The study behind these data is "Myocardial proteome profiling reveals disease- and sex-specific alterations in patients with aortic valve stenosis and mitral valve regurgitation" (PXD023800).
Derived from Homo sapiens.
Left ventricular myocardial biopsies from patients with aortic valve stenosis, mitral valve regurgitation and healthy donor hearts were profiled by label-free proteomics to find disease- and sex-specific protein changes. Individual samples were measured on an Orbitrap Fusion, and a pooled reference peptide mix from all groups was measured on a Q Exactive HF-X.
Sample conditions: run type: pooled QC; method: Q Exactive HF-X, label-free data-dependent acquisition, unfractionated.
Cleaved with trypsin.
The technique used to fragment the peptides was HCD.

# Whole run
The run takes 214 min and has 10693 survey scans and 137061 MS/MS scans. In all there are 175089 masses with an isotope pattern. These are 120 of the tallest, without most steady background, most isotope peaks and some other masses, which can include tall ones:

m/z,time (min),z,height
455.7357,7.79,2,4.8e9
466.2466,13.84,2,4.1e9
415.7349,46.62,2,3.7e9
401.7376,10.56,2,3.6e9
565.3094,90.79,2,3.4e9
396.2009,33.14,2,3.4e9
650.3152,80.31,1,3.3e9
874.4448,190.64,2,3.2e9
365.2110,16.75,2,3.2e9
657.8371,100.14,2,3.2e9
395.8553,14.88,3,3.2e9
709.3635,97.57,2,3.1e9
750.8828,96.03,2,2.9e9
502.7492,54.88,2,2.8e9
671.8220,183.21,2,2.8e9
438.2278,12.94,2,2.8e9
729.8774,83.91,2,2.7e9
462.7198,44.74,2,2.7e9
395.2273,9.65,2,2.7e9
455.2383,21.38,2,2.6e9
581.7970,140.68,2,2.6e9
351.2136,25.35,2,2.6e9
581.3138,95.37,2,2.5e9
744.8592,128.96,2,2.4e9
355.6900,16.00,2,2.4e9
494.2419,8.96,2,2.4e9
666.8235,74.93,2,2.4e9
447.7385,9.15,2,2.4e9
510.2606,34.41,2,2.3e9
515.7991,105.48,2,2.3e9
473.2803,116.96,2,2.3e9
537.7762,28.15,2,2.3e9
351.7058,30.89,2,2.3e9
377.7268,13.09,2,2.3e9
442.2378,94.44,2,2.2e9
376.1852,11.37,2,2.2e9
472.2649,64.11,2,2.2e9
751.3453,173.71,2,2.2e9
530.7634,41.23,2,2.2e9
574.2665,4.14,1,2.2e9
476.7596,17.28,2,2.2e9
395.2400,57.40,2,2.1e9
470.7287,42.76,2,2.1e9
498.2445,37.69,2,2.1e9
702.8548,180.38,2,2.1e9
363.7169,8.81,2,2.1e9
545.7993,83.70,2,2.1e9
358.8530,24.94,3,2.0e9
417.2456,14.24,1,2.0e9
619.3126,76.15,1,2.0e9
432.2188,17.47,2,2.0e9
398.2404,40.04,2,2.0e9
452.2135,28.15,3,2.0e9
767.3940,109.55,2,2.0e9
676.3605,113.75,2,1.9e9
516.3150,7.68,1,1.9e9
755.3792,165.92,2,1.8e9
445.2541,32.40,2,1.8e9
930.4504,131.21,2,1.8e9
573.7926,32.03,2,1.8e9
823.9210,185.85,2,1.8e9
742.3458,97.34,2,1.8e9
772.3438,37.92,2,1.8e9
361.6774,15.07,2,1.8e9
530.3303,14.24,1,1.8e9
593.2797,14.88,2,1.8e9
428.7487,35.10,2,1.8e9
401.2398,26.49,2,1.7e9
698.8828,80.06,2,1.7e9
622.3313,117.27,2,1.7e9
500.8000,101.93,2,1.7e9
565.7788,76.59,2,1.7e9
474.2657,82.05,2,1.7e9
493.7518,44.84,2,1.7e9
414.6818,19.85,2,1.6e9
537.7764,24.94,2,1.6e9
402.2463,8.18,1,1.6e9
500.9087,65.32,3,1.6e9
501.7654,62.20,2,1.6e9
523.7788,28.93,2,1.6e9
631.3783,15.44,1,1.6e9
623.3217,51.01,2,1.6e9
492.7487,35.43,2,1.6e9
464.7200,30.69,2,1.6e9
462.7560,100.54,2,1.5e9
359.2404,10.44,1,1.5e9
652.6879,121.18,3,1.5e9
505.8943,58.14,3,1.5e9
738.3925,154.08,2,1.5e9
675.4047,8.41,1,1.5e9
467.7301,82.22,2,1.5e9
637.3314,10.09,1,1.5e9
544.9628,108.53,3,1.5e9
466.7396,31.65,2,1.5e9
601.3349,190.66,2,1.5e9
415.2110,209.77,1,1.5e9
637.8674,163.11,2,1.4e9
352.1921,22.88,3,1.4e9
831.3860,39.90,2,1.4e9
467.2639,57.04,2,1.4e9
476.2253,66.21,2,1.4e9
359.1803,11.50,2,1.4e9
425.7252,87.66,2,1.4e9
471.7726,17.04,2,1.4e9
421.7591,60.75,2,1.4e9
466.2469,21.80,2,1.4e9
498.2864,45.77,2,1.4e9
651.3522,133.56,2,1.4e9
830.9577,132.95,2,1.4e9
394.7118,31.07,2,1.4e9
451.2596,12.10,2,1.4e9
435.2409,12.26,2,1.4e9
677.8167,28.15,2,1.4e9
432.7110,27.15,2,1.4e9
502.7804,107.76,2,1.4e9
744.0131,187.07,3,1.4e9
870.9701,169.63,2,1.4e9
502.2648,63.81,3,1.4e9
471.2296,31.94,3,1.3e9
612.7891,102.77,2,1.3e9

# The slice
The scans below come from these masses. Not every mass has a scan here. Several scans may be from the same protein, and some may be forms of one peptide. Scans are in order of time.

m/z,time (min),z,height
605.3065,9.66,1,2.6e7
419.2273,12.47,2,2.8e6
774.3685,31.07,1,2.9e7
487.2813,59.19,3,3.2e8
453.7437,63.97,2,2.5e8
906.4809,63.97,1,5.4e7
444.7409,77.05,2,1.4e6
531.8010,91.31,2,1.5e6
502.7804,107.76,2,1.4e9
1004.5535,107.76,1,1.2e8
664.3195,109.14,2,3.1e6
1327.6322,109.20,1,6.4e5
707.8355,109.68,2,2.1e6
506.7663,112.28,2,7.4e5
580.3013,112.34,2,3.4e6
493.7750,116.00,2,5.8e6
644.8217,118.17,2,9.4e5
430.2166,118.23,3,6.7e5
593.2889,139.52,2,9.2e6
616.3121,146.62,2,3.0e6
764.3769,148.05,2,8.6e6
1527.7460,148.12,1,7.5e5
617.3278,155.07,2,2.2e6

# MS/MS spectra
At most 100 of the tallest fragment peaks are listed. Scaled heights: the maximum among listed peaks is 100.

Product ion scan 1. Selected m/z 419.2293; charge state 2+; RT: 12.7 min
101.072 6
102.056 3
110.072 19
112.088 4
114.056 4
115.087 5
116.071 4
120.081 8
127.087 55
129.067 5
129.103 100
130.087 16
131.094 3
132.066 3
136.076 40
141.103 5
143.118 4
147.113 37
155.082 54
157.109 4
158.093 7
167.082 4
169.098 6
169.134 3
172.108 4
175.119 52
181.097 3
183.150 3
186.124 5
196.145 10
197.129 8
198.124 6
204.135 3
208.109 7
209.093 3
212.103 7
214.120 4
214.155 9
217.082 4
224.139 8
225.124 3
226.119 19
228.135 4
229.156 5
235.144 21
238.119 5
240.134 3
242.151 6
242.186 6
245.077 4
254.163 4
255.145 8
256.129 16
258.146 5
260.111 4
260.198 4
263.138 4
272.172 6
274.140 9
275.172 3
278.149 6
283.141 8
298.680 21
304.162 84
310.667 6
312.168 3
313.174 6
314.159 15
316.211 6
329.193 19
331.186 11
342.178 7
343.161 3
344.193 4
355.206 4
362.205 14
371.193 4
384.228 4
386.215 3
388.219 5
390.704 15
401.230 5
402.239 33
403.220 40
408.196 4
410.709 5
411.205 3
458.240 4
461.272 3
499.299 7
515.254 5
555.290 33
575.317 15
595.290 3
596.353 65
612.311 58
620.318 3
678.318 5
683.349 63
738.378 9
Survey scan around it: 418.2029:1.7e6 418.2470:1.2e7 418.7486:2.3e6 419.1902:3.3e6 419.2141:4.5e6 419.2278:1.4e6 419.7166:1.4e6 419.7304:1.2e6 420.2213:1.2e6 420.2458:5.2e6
Annotated peaks: 147.113 y1 +K; 275.172 y2 +Q; 362.205 y3 +S; 461.272 y4 +V; 575.317 y5 +N; 738.378 y6 +Y; 263.138 b2 +VY; 129.103 y1-H2O; 130.087 y1-NH3; 258.146 y2-NH3; 344.193 y3-H2O; 458.240 b4-H2O; 235.144 a2; 410.709 precursor-NH3^2; 101.072 immonium Q; 136.076 immonium Y
Top hit: VYNVSQK
Posterior probability: 90%

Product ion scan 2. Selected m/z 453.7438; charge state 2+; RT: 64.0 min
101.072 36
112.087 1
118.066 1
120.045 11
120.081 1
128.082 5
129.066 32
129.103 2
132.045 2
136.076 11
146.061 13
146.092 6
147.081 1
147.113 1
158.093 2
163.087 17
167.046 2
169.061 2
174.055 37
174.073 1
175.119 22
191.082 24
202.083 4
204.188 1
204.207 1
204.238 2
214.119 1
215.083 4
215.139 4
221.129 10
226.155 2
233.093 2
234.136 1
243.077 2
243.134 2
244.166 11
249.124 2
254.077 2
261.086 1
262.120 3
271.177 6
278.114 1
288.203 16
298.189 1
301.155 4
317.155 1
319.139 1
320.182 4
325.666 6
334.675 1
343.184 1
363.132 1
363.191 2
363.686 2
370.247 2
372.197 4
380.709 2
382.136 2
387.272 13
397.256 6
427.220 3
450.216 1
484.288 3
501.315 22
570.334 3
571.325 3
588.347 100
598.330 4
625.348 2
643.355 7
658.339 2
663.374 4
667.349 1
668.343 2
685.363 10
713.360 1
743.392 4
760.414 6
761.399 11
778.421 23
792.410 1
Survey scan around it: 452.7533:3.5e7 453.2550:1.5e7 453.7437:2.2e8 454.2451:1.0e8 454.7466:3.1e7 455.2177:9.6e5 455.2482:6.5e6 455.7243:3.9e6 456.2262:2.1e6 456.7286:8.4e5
Annotated peaks: 175.119 y1 +R; 288.203 y2 +L; 387.272 y3 +V; 501.315 y4 +N; 588.347 y5 +S; 778.421 y6 +W[+3.9949]; 129.066 b2 +GA; 319.139 b3 +W[+3.9949]; 158.093 y1-NH3; 271.177 y2-NH3; 370.247 y3-NH3; 484.288 y4-NH3; 570.334 y5-H2O; 571.325 y5-NH3; 760.414 y6-H2O; 761.399 y6-NH3; 380.709 y6-H2O^2; 101.072 a2; 202.083 internal SN; 214.119 internal NV; 262.120 internal AW[+3.9949]; 278.114 internal W[+3.9949]S; 112.087 immonium R-NH3
Top hit: GAW[+3.9949]SNVLR
Posterior probability: 90%

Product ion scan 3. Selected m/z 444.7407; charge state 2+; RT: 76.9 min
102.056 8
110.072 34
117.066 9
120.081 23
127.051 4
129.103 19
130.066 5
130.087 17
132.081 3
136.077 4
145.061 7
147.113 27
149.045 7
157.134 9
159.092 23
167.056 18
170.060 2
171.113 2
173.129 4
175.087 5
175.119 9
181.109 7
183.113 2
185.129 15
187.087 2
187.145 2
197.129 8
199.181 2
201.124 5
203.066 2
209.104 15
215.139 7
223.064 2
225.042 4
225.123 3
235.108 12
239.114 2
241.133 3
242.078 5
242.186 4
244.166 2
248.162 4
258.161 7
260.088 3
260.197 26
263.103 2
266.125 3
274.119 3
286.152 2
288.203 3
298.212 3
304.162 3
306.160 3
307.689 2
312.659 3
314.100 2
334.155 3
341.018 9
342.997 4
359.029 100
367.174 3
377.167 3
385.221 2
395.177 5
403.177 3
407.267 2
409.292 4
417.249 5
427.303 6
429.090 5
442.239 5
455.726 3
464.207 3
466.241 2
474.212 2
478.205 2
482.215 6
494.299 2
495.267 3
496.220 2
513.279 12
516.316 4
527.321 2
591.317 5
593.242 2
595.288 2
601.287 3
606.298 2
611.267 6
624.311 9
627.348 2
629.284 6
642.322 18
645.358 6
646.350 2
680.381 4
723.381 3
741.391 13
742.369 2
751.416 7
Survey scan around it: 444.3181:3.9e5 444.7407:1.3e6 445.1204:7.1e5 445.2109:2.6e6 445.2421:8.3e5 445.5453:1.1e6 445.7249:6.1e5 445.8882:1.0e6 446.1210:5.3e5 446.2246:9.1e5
Annotated peaks: 147.113 y1 +K; 260.197 y2 +L; 407.267 y3 +F; 494.299 y4 +S; 680.381 y5 +W; 751.416 y6 +A; 209.104 b2 +HA; 482.215 b4 +WS; 629.284 b5 +F; 742.369 b6 +L; 129.103 y1-H2O; 130.087 y1-NH3; 242.186 y2-H2O; 464.207 b4-H2O; 181.109 a2; 601.287 a5; 110.072 immonium H; 120.081 immonium F; 159.092 immonium W
Top hit: HAWSFLK
Posterior probability: 99%

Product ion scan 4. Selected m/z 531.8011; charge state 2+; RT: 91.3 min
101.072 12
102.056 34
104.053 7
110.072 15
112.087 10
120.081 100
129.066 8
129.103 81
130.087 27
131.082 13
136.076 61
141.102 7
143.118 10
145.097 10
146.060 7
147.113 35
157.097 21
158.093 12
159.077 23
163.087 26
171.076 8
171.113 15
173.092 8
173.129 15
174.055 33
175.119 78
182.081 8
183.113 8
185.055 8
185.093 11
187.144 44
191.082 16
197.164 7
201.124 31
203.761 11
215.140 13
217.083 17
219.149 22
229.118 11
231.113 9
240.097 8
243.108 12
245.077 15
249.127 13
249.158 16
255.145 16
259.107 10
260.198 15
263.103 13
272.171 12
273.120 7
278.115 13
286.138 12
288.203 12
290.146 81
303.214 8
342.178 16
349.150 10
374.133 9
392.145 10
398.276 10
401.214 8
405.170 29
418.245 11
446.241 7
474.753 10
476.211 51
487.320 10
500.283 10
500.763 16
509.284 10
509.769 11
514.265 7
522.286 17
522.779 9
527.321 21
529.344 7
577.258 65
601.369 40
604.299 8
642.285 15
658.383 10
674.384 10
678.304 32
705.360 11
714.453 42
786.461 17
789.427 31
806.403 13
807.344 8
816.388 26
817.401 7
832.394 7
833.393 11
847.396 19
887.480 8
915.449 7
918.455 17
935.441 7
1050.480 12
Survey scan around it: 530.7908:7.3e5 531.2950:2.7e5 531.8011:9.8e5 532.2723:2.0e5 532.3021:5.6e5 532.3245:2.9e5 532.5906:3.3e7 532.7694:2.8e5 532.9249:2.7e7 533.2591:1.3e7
Annotated peaks: nothing assigned
Top hit: none found

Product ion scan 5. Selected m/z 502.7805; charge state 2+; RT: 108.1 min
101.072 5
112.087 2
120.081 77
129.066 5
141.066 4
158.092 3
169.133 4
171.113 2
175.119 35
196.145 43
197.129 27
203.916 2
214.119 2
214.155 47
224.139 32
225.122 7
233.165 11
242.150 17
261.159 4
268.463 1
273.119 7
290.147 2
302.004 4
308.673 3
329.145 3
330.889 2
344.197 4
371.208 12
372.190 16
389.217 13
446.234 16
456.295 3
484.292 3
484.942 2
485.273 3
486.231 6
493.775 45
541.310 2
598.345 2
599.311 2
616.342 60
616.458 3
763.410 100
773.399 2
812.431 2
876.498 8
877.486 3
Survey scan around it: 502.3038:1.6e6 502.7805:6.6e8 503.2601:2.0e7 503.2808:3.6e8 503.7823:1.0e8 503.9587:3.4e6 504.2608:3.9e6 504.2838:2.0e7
Annotated peaks: 175.119 y1 +R; 290.147 y2 +D; 446.234 y4 +GV; 308.673 y6^2 +LG; 763.410 y7 +F; 876.498 y8 +L; 242.150 b2 +QL; 389.217 b3 +F; 616.342 b6 +LGG; 158.092 y1-NH3; 273.119 y2-NH3; 486.231 y5-NH3; 224.139 b2-H2O; 225.122 b2-NH3; 371.208 b3-H2O; 372.190 b3-NH3; 484.292 b4-H2O; 485.273 b4-NH3; 541.310 b5-H2O; 598.345 b6-H2O; 599.311 b6-NH3; 812.431 b8-H2O; 101.072 a1; 214.155 a2; 493.775 precursor-H2O^2; 171.113 internal LG; 214.119 internal GGV; 233.165 internal LF-CO; 261.159 internal LF; 329.145 internal GGVD; 112.087 immonium R-NH3; 120.081 immonium F
Top hit: QLFLGGVDR
Posterior probability: 99%

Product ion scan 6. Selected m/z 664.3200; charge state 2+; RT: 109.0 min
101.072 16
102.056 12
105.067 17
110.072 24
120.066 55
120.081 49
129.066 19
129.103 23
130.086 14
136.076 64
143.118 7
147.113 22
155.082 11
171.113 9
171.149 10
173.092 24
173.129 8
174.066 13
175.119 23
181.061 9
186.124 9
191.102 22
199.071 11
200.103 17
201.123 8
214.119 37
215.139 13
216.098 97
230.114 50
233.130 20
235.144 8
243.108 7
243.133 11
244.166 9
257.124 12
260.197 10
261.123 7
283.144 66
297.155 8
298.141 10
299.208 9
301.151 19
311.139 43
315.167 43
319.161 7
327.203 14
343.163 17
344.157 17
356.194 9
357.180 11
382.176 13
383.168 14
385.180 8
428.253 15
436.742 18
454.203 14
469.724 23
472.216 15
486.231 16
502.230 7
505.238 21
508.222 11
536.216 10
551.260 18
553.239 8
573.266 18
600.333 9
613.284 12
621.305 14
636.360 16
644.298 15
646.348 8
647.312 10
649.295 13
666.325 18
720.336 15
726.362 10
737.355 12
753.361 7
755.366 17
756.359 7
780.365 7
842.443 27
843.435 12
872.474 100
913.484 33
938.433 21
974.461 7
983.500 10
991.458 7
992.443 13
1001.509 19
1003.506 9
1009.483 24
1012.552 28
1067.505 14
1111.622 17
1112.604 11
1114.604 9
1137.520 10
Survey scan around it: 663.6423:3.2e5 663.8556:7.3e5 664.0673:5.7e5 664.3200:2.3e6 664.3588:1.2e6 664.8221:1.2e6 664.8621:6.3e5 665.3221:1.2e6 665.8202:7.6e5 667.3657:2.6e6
Annotated peaks: 120.066 y1 +T; 191.102 y2 +A; 319.161 y4 +AG; 311.139 b2 +YF; 382.176 b3 +A; 553.239 b5 +GN; 666.325 b6 +L; 737.355 b7 +A; 938.433 b10 +SGG; 1009.483 b11 +A; 1137.520 b13 +AG; 102.056 y1-H2O; 173.092 y2-H2O; 230.114 y3-H2O; 301.151 y4-H2O; 486.231 y7-H2O; 573.266 y8-H2O; 644.298 y9-H2O; 536.216 b5-NH3; 649.295 b6-NH3; 720.336 b7-NH3; 991.458 b11-H2O; 992.443 b11-NH3; 283.144 a2; 200.103 internal GAA; 216.098 internal ASG; 243.108 internal AGN; 257.124 internal GGAA; 356.194 internal AGNL; 120.081 immonium F; 136.076 immonium Y
Top hit: YFAGNLASGGAAGAT
Posterior probability: 99%

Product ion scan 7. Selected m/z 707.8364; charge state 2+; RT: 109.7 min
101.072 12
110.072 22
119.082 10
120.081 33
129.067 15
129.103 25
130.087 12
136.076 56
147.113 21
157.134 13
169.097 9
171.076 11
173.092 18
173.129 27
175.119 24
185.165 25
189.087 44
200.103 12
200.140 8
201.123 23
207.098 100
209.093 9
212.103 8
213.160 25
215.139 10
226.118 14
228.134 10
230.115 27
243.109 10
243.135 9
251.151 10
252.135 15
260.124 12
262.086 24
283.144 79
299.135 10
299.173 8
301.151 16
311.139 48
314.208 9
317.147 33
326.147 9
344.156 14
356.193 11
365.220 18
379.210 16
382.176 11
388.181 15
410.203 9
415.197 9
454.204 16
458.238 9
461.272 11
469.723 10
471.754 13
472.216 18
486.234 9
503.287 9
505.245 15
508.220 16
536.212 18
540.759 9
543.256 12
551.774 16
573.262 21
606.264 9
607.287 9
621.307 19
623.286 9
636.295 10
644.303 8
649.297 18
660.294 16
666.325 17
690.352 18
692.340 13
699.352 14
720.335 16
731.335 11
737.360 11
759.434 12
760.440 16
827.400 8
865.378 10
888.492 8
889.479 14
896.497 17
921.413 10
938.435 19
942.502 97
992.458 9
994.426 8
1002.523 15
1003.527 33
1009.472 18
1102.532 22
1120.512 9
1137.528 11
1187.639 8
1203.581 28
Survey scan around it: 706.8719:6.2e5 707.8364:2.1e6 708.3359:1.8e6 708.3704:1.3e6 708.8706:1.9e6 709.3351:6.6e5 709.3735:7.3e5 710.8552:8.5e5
Against scan 6, this peptide measures about 87.03 Da heavier. Recurring here: that scan's b2, b3, b6, b7, b10, b11 and b13. Shifted by that mass: scan 6's y1 to 207.098 (y2 here).
Annotated peaks: 207.098 y2 +TS; 311.139 b2 +YF; 382.176 b3 +A; 666.325 b6 +GNL; 737.360 b7 +A; 938.435 b10 +SGG; 1009.472 b11 +A; 1137.528 b13 +AG; 189.087 y2-H2O; 260.124 y3-H2O; 317.147 y4-H2O; 388.181 y5-H2O; 573.262 y8-H2O; 660.294 y9-H2O; 731.335 y10-H2O; 536.212 b5-NH3; 649.297 b6-NH3; 720.335 b7-NH3; 921.413 b10-NH3; 1120.512 b13-NH3; 283.144 a2; 200.103 internal GAA; 212.103 internal GAT-H2O; 230.115 internal GAT; 243.109 internal AGN; 299.173 internal NLA; 301.151 internal AGAT; 356.193 internal AGNL; 120.081 immonium F; 136.076 immonium Y
Top hit: YFAGNLASGGAAGATS
Posterior probability: 99%

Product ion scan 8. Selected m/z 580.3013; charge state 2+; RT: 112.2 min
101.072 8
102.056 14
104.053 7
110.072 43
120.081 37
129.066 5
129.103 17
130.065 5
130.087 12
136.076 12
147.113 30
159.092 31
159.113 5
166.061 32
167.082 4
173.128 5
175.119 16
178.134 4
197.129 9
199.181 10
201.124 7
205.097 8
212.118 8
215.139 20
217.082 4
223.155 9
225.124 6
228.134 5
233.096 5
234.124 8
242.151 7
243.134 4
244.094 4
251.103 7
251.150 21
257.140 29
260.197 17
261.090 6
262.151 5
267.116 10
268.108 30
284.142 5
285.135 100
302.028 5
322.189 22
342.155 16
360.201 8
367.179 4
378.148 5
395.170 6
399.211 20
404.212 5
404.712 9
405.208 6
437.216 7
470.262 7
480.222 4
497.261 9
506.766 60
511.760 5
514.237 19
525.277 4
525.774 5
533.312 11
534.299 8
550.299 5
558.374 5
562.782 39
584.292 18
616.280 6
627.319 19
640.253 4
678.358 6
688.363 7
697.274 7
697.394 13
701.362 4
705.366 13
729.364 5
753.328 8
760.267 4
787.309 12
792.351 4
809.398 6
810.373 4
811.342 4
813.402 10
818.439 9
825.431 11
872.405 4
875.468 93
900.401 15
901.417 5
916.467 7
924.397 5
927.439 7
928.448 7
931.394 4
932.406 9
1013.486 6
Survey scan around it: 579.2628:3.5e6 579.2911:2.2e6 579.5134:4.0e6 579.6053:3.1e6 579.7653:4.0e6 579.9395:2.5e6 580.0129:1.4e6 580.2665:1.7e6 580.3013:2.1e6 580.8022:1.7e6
Annotated peaks: 147.113 y1 +K; 260.197 y2 +I; 533.312 y4 +C[+57.0215]I; 705.366 y6 +GD; 818.439 y7 +L; 875.468 y8 +G; 506.766 y9^2 +H; 285.135 b2 +FH; 342.155 b3 +G; 787.309 b7; 900.401 b8 +I; 1013.486 b9 +I; 129.103 y1-H2O; 130.087 y1-NH3; 257.140 a2; 872.405 a8; 228.134 internal GLG; 110.072 immonium H; 120.081 immonium F
Top hit: FHGLGDC[+57.0215]IIK
Posterior probability: 99%

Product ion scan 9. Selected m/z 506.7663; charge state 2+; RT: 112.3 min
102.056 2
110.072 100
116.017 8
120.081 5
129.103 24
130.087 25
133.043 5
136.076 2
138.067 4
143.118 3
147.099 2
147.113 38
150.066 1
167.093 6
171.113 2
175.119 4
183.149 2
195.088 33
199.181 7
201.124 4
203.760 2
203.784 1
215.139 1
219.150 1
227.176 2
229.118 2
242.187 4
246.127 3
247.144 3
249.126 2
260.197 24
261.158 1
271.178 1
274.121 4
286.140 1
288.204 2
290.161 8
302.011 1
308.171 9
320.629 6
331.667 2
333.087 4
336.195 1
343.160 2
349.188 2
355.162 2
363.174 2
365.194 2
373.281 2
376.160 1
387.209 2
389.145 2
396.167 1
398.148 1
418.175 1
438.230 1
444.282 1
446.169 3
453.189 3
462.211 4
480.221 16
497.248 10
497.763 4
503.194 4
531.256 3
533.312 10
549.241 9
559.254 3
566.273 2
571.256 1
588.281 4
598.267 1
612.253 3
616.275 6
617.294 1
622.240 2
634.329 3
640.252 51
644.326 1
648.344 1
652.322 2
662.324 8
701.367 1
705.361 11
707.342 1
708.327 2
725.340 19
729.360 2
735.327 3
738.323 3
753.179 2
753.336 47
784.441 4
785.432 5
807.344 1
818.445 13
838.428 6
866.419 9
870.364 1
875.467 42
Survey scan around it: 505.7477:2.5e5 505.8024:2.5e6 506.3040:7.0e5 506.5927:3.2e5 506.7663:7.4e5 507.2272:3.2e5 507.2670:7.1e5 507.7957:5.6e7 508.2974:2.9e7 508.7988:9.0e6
Relative to scan 8, the neutral mass is about 147.07 Da lighter. Shared peaks include scan 8's y1, y2, y4, y6, y7 and y8. Moved by the same mass: that scan's b3 to 195.088 (b2 here), b7 to 640.252 (b6 here), b8 to 753.336 (b7 here), b9 to 866.419 (b8 here).
Annotated peaks: 147.113 y1 +K; 260.197 y2 +I; 373.281 y3 +I; 533.312 y4 +C[+57.0215]; 648.344 y5 +D; 705.361 y6 +G; 818.445 y7 +L; 875.467 y8 +G; 195.088 b2 +HG; 308.171 b3 +L; 365.194 b4 +G; 480.221 b5 +D; 640.252 b6 +C[+57.0215]; 320.629 b6^2; 753.336 b7 +I; 866.419 b8 +I; 129.103 y1-H2O; 130.087 y1-NH3; 242.187 y2-H2O; 290.161 b3-H2O; 462.211 b5-H2O; 622.240 b6-H2O; 735.327 b7-H2O; 167.093 a2; 612.253 a6; 725.340 a7; 838.428 a8; 497.763 precursor-H2O^2; 143.118 internal GL-CO; 171.113 internal GL; 199.181 internal II-CO; 227.176 internal II; 246.127 internal C[+57.0215]I-CO; 274.121 internal C[+57.0215]I; 286.140 internal LGD; 333.087 internal GDC[+57.0215]; 343.160 internal GLGD; 387.209 internal C[+57.0215]II; 446.169 internal LGDC[+57.0215]; 110.072 immonium H; 133.043 immonium C(cam)
Top hit: HGLGDC[+57.0215]IIK
Posterior probability: 99%

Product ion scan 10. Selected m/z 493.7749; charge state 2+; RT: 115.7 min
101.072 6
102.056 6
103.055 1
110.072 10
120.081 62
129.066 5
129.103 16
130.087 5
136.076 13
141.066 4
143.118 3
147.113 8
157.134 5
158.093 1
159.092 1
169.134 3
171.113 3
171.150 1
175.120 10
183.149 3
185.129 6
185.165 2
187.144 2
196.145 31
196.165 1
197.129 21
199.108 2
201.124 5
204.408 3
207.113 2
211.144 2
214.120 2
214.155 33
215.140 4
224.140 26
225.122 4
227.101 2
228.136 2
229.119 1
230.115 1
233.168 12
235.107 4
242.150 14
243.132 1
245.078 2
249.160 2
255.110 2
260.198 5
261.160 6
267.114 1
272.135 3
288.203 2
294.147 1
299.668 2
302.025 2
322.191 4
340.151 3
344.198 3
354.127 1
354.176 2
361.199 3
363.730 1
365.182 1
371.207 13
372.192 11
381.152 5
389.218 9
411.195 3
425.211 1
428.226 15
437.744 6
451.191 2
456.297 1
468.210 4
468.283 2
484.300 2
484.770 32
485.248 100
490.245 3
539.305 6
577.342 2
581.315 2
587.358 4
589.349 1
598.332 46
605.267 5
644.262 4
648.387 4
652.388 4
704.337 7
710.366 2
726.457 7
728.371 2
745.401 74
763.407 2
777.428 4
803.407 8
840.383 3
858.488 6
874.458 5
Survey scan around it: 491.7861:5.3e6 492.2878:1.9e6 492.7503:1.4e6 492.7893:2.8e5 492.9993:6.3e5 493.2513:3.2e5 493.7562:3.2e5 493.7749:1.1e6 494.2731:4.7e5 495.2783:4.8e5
Compared with scan 5, this peptide measures about 18.01 Da lighter. Shared peaks include that scan's b2, b3 and y1. Shifted by that mass, divided by the ion's charge: that scan's y2 to 272.135, y4 to 428.226, y6^2 to 299.668, y7 to 745.401, y8 to 858.488.
Annotated peaks: 175.120 y1 +R; 272.135 y2 +D[-18.0106]; 371.207 y3 +V; 428.226 y4 +G; 485.248 y5 +G; 598.332 y6 +L; 299.668 y6^2; 745.401 y7 +F; 858.488 y8 +L; 242.150 b2 +QL; 389.218 b3 +F; 158.093 y1-NH3; 255.110 y2-NH3; 354.176 y3-NH3; 411.195 y4-NH3; 728.371 y7-NH3; 224.140 b2-H2O; 225.122 b2-NH3; 372.192 b3-NH3; 101.072 a1; 214.155 a2; 484.770 precursor-H2O^2; 143.118 internal LG-CO; 171.113 internal LG; 214.120 internal GGV; 228.136 internal LGG; 261.160 internal LF; 120.081 immonium F
Top hit: QLFLGGVD[-18.0106]R
Posterior probability: 90%

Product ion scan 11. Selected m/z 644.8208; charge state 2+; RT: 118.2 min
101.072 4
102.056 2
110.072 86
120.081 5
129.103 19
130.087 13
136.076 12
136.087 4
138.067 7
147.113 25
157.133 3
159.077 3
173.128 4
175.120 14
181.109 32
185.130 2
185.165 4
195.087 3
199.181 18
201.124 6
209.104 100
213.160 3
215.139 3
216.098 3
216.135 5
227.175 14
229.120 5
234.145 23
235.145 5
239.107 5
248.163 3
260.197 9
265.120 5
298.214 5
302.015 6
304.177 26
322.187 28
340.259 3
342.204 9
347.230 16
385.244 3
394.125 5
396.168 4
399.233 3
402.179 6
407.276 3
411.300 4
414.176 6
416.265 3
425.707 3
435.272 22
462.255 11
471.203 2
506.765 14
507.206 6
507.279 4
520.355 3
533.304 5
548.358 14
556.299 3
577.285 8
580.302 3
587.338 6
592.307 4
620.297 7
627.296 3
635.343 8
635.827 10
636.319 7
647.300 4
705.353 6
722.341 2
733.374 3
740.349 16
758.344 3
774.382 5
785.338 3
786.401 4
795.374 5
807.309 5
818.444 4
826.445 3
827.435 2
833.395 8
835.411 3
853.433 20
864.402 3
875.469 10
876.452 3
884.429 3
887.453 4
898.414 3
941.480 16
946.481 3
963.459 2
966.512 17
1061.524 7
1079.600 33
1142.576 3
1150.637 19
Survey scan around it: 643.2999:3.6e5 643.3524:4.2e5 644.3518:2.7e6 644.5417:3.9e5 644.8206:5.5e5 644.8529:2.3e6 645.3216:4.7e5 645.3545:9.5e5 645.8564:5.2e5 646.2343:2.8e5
Against scan 8, the neutral mass is about 129.04 Da heavier. The peaks in common include scan 8's y1, y2, y4, y6, y7, y8 and y9^2. Moved by the same mass: scan 8's b2 to 414.176 (b3 here), b3 to 471.203 (b4 here).
Annotated peaks: 147.113 y1 +K; 260.197 y2 +I; 533.304 y4 +C[+57.0215]I; 705.353 y6 +GD; 818.444 y7 +L; 875.469 y8 +G; 506.765 y9^2 +H; 580.302 y10^2 +F; 414.176 b3 +EFH; 471.203 b4 +G; 129.103 y1-H2O; 130.087 y1-NH3; 1142.576 y10-NH3; 396.168 b3-H2O; 102.056 a1; 635.827 precursor-H2O^2; 636.319 precursor-NH3^2; 110.072 immonium H; 120.081 immonium F
Top hit: EFHGLGDC[+57.0215]IIK
Posterior probability: 99%
Probable co-eluting peptide: HALIIYDDLSK, charge 2, m/z 644.35; its peaks: 209.104 b2; 234.145 y2; 322.187 b3; 347.230 y3; 435.272 b4; 462.255 y4; 548.358 b5; 577.285 y5; 740.349 y6; 826.445 b7; 853.433 y7; 941.480 b8; 966.512 y8; 1079.600 y9; 1150.637 y10

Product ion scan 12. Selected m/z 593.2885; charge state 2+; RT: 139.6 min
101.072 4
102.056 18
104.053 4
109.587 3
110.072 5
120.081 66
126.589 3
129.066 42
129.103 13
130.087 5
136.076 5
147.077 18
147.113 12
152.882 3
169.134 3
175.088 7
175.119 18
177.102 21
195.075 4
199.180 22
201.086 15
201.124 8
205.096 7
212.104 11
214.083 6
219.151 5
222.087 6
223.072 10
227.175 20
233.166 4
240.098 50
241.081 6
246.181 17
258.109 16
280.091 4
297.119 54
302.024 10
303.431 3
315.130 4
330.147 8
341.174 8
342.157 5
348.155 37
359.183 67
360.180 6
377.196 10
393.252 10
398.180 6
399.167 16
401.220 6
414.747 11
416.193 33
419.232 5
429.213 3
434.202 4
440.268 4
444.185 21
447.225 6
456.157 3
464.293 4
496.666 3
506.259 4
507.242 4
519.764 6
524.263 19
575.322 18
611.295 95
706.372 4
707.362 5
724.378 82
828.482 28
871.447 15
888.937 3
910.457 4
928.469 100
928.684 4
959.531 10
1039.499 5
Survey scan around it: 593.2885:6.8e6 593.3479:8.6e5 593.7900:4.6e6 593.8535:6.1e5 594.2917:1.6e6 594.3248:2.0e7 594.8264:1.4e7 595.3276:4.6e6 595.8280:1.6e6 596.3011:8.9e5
Annotated peaks: 175.119 y1 +R; 377.196 y2 +W[+15.9949]; 524.263 y3 +F; 611.295 y4 +S; 724.378 y5 +L; 871.447 y6 +F; 928.469 y7 +G; 258.109 b2 +EQ; 315.130 b3 +G; 359.183 y2-H2O; 706.372 y5-H2O; 910.457 y7-H2O; 1039.499 y8-NH3; 519.764 y8-H2O^2; 240.098 b2-H2O; 241.081 b2-NH3; 297.119 b3-H2O; 444.185 b4-H2O; 102.056 a1; 177.102 internal GF-CO; 201.124 internal LS; 205.096 internal GF; 101.072 immonium Q; 120.081 immonium F
Top hit: EQGFLSFW[+15.9949]R
Posterior probability: 90%

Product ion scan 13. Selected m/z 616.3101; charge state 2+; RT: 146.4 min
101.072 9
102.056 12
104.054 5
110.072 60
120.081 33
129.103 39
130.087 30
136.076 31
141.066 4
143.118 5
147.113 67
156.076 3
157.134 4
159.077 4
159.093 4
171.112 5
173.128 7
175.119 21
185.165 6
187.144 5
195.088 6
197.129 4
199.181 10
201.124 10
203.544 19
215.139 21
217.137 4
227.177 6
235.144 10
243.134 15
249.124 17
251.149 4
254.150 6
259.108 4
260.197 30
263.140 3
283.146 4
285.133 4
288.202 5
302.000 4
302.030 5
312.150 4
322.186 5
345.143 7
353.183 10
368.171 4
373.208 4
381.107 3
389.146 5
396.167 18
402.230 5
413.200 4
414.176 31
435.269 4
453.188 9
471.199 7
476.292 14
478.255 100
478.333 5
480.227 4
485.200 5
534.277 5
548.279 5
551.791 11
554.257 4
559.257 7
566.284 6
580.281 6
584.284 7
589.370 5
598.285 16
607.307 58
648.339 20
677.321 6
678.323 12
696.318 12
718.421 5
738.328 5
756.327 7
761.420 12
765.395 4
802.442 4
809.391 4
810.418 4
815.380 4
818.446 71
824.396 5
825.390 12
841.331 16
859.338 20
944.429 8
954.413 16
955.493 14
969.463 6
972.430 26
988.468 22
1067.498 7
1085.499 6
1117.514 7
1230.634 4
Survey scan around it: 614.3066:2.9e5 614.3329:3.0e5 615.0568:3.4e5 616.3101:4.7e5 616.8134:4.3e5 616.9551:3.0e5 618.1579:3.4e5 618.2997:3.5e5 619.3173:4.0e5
Compared with scan 11, this peptide measures about 57.02 Da lighter. The peaks in common include scan 11's b3, b4, y1 and y2. Moved by the same mass, divided by the ion's charge: scan 11's y4 to 476.292, y6 to 648.339, y7 to 761.420, y8 to 818.446, y9^2 to 478.255.
Annotated peaks: 147.113 y1 +K; 260.197 y2 +I; 476.292 y4 +CI; 648.339 y6 +GD; 761.420 y7 +L; 818.446 y8 +G; 955.493 y9 +H; 478.255 y9^2; 551.791 y10^2 +F; 414.176 b3 +EFH; 471.199 b4 +G; 584.284 b5 +L; 756.327 b7 +GD; 859.338 b8 +C; 972.430 b9 +I; 1085.499 b10 +I; 129.103 y1-H2O; 130.087 y1-NH3; 259.108 b2-H2O; 396.167 b3-H2O; 453.188 b4-H2O; 312.150 b6-H2O^2; 738.328 b7-H2O; 841.331 b8-H2O; 954.413 b9-H2O; 1067.498 b10-H2O; 102.056 a1; 249.124 a2; 944.429 a9; 607.307 precursor-H2O^2; 143.118 internal GL-CO; 171.112 internal GL; 195.088 internal HG; 199.181 internal II-CO; 227.177 internal II; 285.133 internal FH; 110.072 immonium H; 120.081 immonium F
Top hit: EFHGLGDCIIK
Posterior probability: 99%

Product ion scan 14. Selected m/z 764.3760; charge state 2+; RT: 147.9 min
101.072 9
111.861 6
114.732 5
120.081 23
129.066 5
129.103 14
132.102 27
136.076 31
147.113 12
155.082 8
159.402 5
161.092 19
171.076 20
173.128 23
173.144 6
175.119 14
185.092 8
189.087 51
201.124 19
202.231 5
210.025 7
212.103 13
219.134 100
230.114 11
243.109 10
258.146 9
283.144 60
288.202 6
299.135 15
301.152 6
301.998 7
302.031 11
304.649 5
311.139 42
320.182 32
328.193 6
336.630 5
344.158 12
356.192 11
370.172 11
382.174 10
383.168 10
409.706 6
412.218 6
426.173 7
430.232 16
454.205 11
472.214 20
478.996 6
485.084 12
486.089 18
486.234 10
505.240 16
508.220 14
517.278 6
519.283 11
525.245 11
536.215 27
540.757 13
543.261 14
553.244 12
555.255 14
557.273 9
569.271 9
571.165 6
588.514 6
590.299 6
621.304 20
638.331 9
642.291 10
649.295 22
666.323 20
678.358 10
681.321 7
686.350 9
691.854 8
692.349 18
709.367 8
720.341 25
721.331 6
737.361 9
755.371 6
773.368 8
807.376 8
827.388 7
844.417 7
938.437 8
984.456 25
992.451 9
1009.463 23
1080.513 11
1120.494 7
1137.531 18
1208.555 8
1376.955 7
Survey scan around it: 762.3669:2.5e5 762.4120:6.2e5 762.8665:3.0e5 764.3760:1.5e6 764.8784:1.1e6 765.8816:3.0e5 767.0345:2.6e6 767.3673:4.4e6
Relative to scan 7, this peptide measures about 113.08 Da heavier. Recurring here: that scan's b2, b3, b6, b7, b10, b11 and b13. Shifted by that mass: scan 7's y2 to 320.182 (y3 here).
Annotated peaks: 132.102 y1 +L; 219.134 y2 +S; 320.182 y3 +T; 519.283 y6 +AGA; 311.139 b2 +YF; 382.174 b3 +A; 553.244 b5 +GN; 666.323 b6 +L; 737.361 b7 +A; 938.437 b10 +SGG; 1009.463 b11 +A; 1080.513 b12 +A; 1137.531 b13 +G; 1208.555 b14 +A; 201.124 y2-H2O; 430.232 y5-H2O; 686.350 y9-H2O; 773.368 y10-H2O; 844.417 y11-H2O; 536.215 b5-NH3; 649.295 b6-NH3; 720.341 b7-NH3; 807.376 b8-NH3; 992.451 b11-NH3; 1120.494 b13-NH3; 283.144 a2; 525.245 a5; 638.331 a6; 709.367 a7; 755.371 precursor-H2O^2; 101.072 internal AG-CO; 129.066 internal AG; 161.092 internal TS-CO; 171.076 internal TS-H2O; 189.087 internal TS; 212.103 internal GAT-H2O; 230.114 internal GAT; 243.109 internal AGN; 301.152 internal AGAT; 356.192 internal AGNL; 120.081 immonium F; 136.076 immonium Y
Top hit: YFAGNLASGGAAGATSL
Posterior probability: 99%

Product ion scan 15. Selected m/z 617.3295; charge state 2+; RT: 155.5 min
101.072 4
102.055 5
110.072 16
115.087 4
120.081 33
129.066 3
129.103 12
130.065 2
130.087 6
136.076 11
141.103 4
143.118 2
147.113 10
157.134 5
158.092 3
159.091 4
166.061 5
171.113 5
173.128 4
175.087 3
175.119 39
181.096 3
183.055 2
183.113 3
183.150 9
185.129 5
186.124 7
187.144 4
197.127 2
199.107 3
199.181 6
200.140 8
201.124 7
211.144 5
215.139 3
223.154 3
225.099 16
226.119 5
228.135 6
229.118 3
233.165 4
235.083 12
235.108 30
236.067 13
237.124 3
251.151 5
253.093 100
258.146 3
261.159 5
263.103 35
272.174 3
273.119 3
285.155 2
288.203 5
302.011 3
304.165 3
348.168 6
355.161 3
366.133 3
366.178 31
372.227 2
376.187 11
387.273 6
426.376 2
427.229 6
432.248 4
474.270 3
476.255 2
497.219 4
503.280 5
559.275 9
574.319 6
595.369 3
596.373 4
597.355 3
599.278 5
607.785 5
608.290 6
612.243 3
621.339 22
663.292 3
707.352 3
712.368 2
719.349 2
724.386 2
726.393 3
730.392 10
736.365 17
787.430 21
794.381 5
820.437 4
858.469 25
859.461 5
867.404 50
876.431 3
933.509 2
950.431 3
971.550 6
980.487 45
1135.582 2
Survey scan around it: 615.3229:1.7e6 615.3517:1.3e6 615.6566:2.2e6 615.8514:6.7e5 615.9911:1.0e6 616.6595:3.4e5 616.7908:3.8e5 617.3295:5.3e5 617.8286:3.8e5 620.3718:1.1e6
Annotated peaks: 147.113 y1 +K; 432.248 y4 +AVS[+27.9949]; 503.280 y5 +A; 574.319 y6 +A; 787.430 y9 +GGV; 858.469 y10 +A; 971.550 y11 +L; 263.103 b2 +DF; 376.187 b3 +L; 129.103 y1-H2O; 130.087 y1-NH3; 235.108 a2; 228.135 internal GVA; 285.155 internal AGGV; 120.081 immonium F
Top hit: DFLAGGVAAAVS[+27.9949]K
Posterior probability: 85%

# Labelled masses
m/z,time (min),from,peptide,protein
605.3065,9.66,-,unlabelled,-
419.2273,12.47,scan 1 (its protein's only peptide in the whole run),VYNVSQK,CPTP (rests on one peptide)
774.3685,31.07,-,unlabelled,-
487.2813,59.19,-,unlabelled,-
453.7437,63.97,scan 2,GAW[+3.9949]SNVLR,SLC25A4 (or a close relative)
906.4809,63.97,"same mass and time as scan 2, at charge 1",GAW[+3.9949]SNVLR,SLC25A4 (or a close relative)
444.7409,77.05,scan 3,HAWSFLK,SLC25A4
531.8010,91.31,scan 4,unlabelled,-
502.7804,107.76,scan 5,QLFLGGVDR,SLC25A4
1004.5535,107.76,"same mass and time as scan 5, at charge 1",QLFLGGVDR,SLC25A4
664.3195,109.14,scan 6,YFAGNLASGGAAGAT,SLC25A4 (or a close relative)
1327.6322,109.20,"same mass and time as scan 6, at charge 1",YFAGNLASGGAAGAT,SLC25A4 (or a close relative)
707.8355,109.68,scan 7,YFAGNLASGGAAGATS,SLC25A4 (or a close relative)
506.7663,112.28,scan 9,HGLGDC[+57.0215]IIK,SLC25A4
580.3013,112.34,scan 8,FHGLGDC[+57.0215]IIK,SLC25A4
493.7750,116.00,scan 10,QLFLGGVD[-18.0106]R,SLC25A4
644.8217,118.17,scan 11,EFHGLGDC[+57.0215]IIK,SLC25A4
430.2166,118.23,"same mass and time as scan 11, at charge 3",EFHGLGDC[+57.0215]IIK,SLC25A4
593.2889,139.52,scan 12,EQGFLSFW[+15.9949]R,SLC25A4
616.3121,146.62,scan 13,EFHGLGDCIIK,SLC25A4
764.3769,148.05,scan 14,YFAGNLASGGAAGATSL,SLC25A4 (or a close relative)
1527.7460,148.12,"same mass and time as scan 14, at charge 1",YFAGNLASGGAAGATSL,SLC25A4 (or a close relative)
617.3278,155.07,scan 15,DFLAGGVAAAVS[+27.9949]K,SLC25A4

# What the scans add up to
- Scans 2, 3, 5, 6, 7, 8, 9, 10, 11, 12, 13, 14 and 15: 11 peptides of ADP/ATP translocase 1 (SLC25A4, P12235). These scans cover residues 4-23, 64-72, 97-105, 112-128, 153-163 and 273-280 of its 298 residues. 4 of the peptides could also come from a close relative.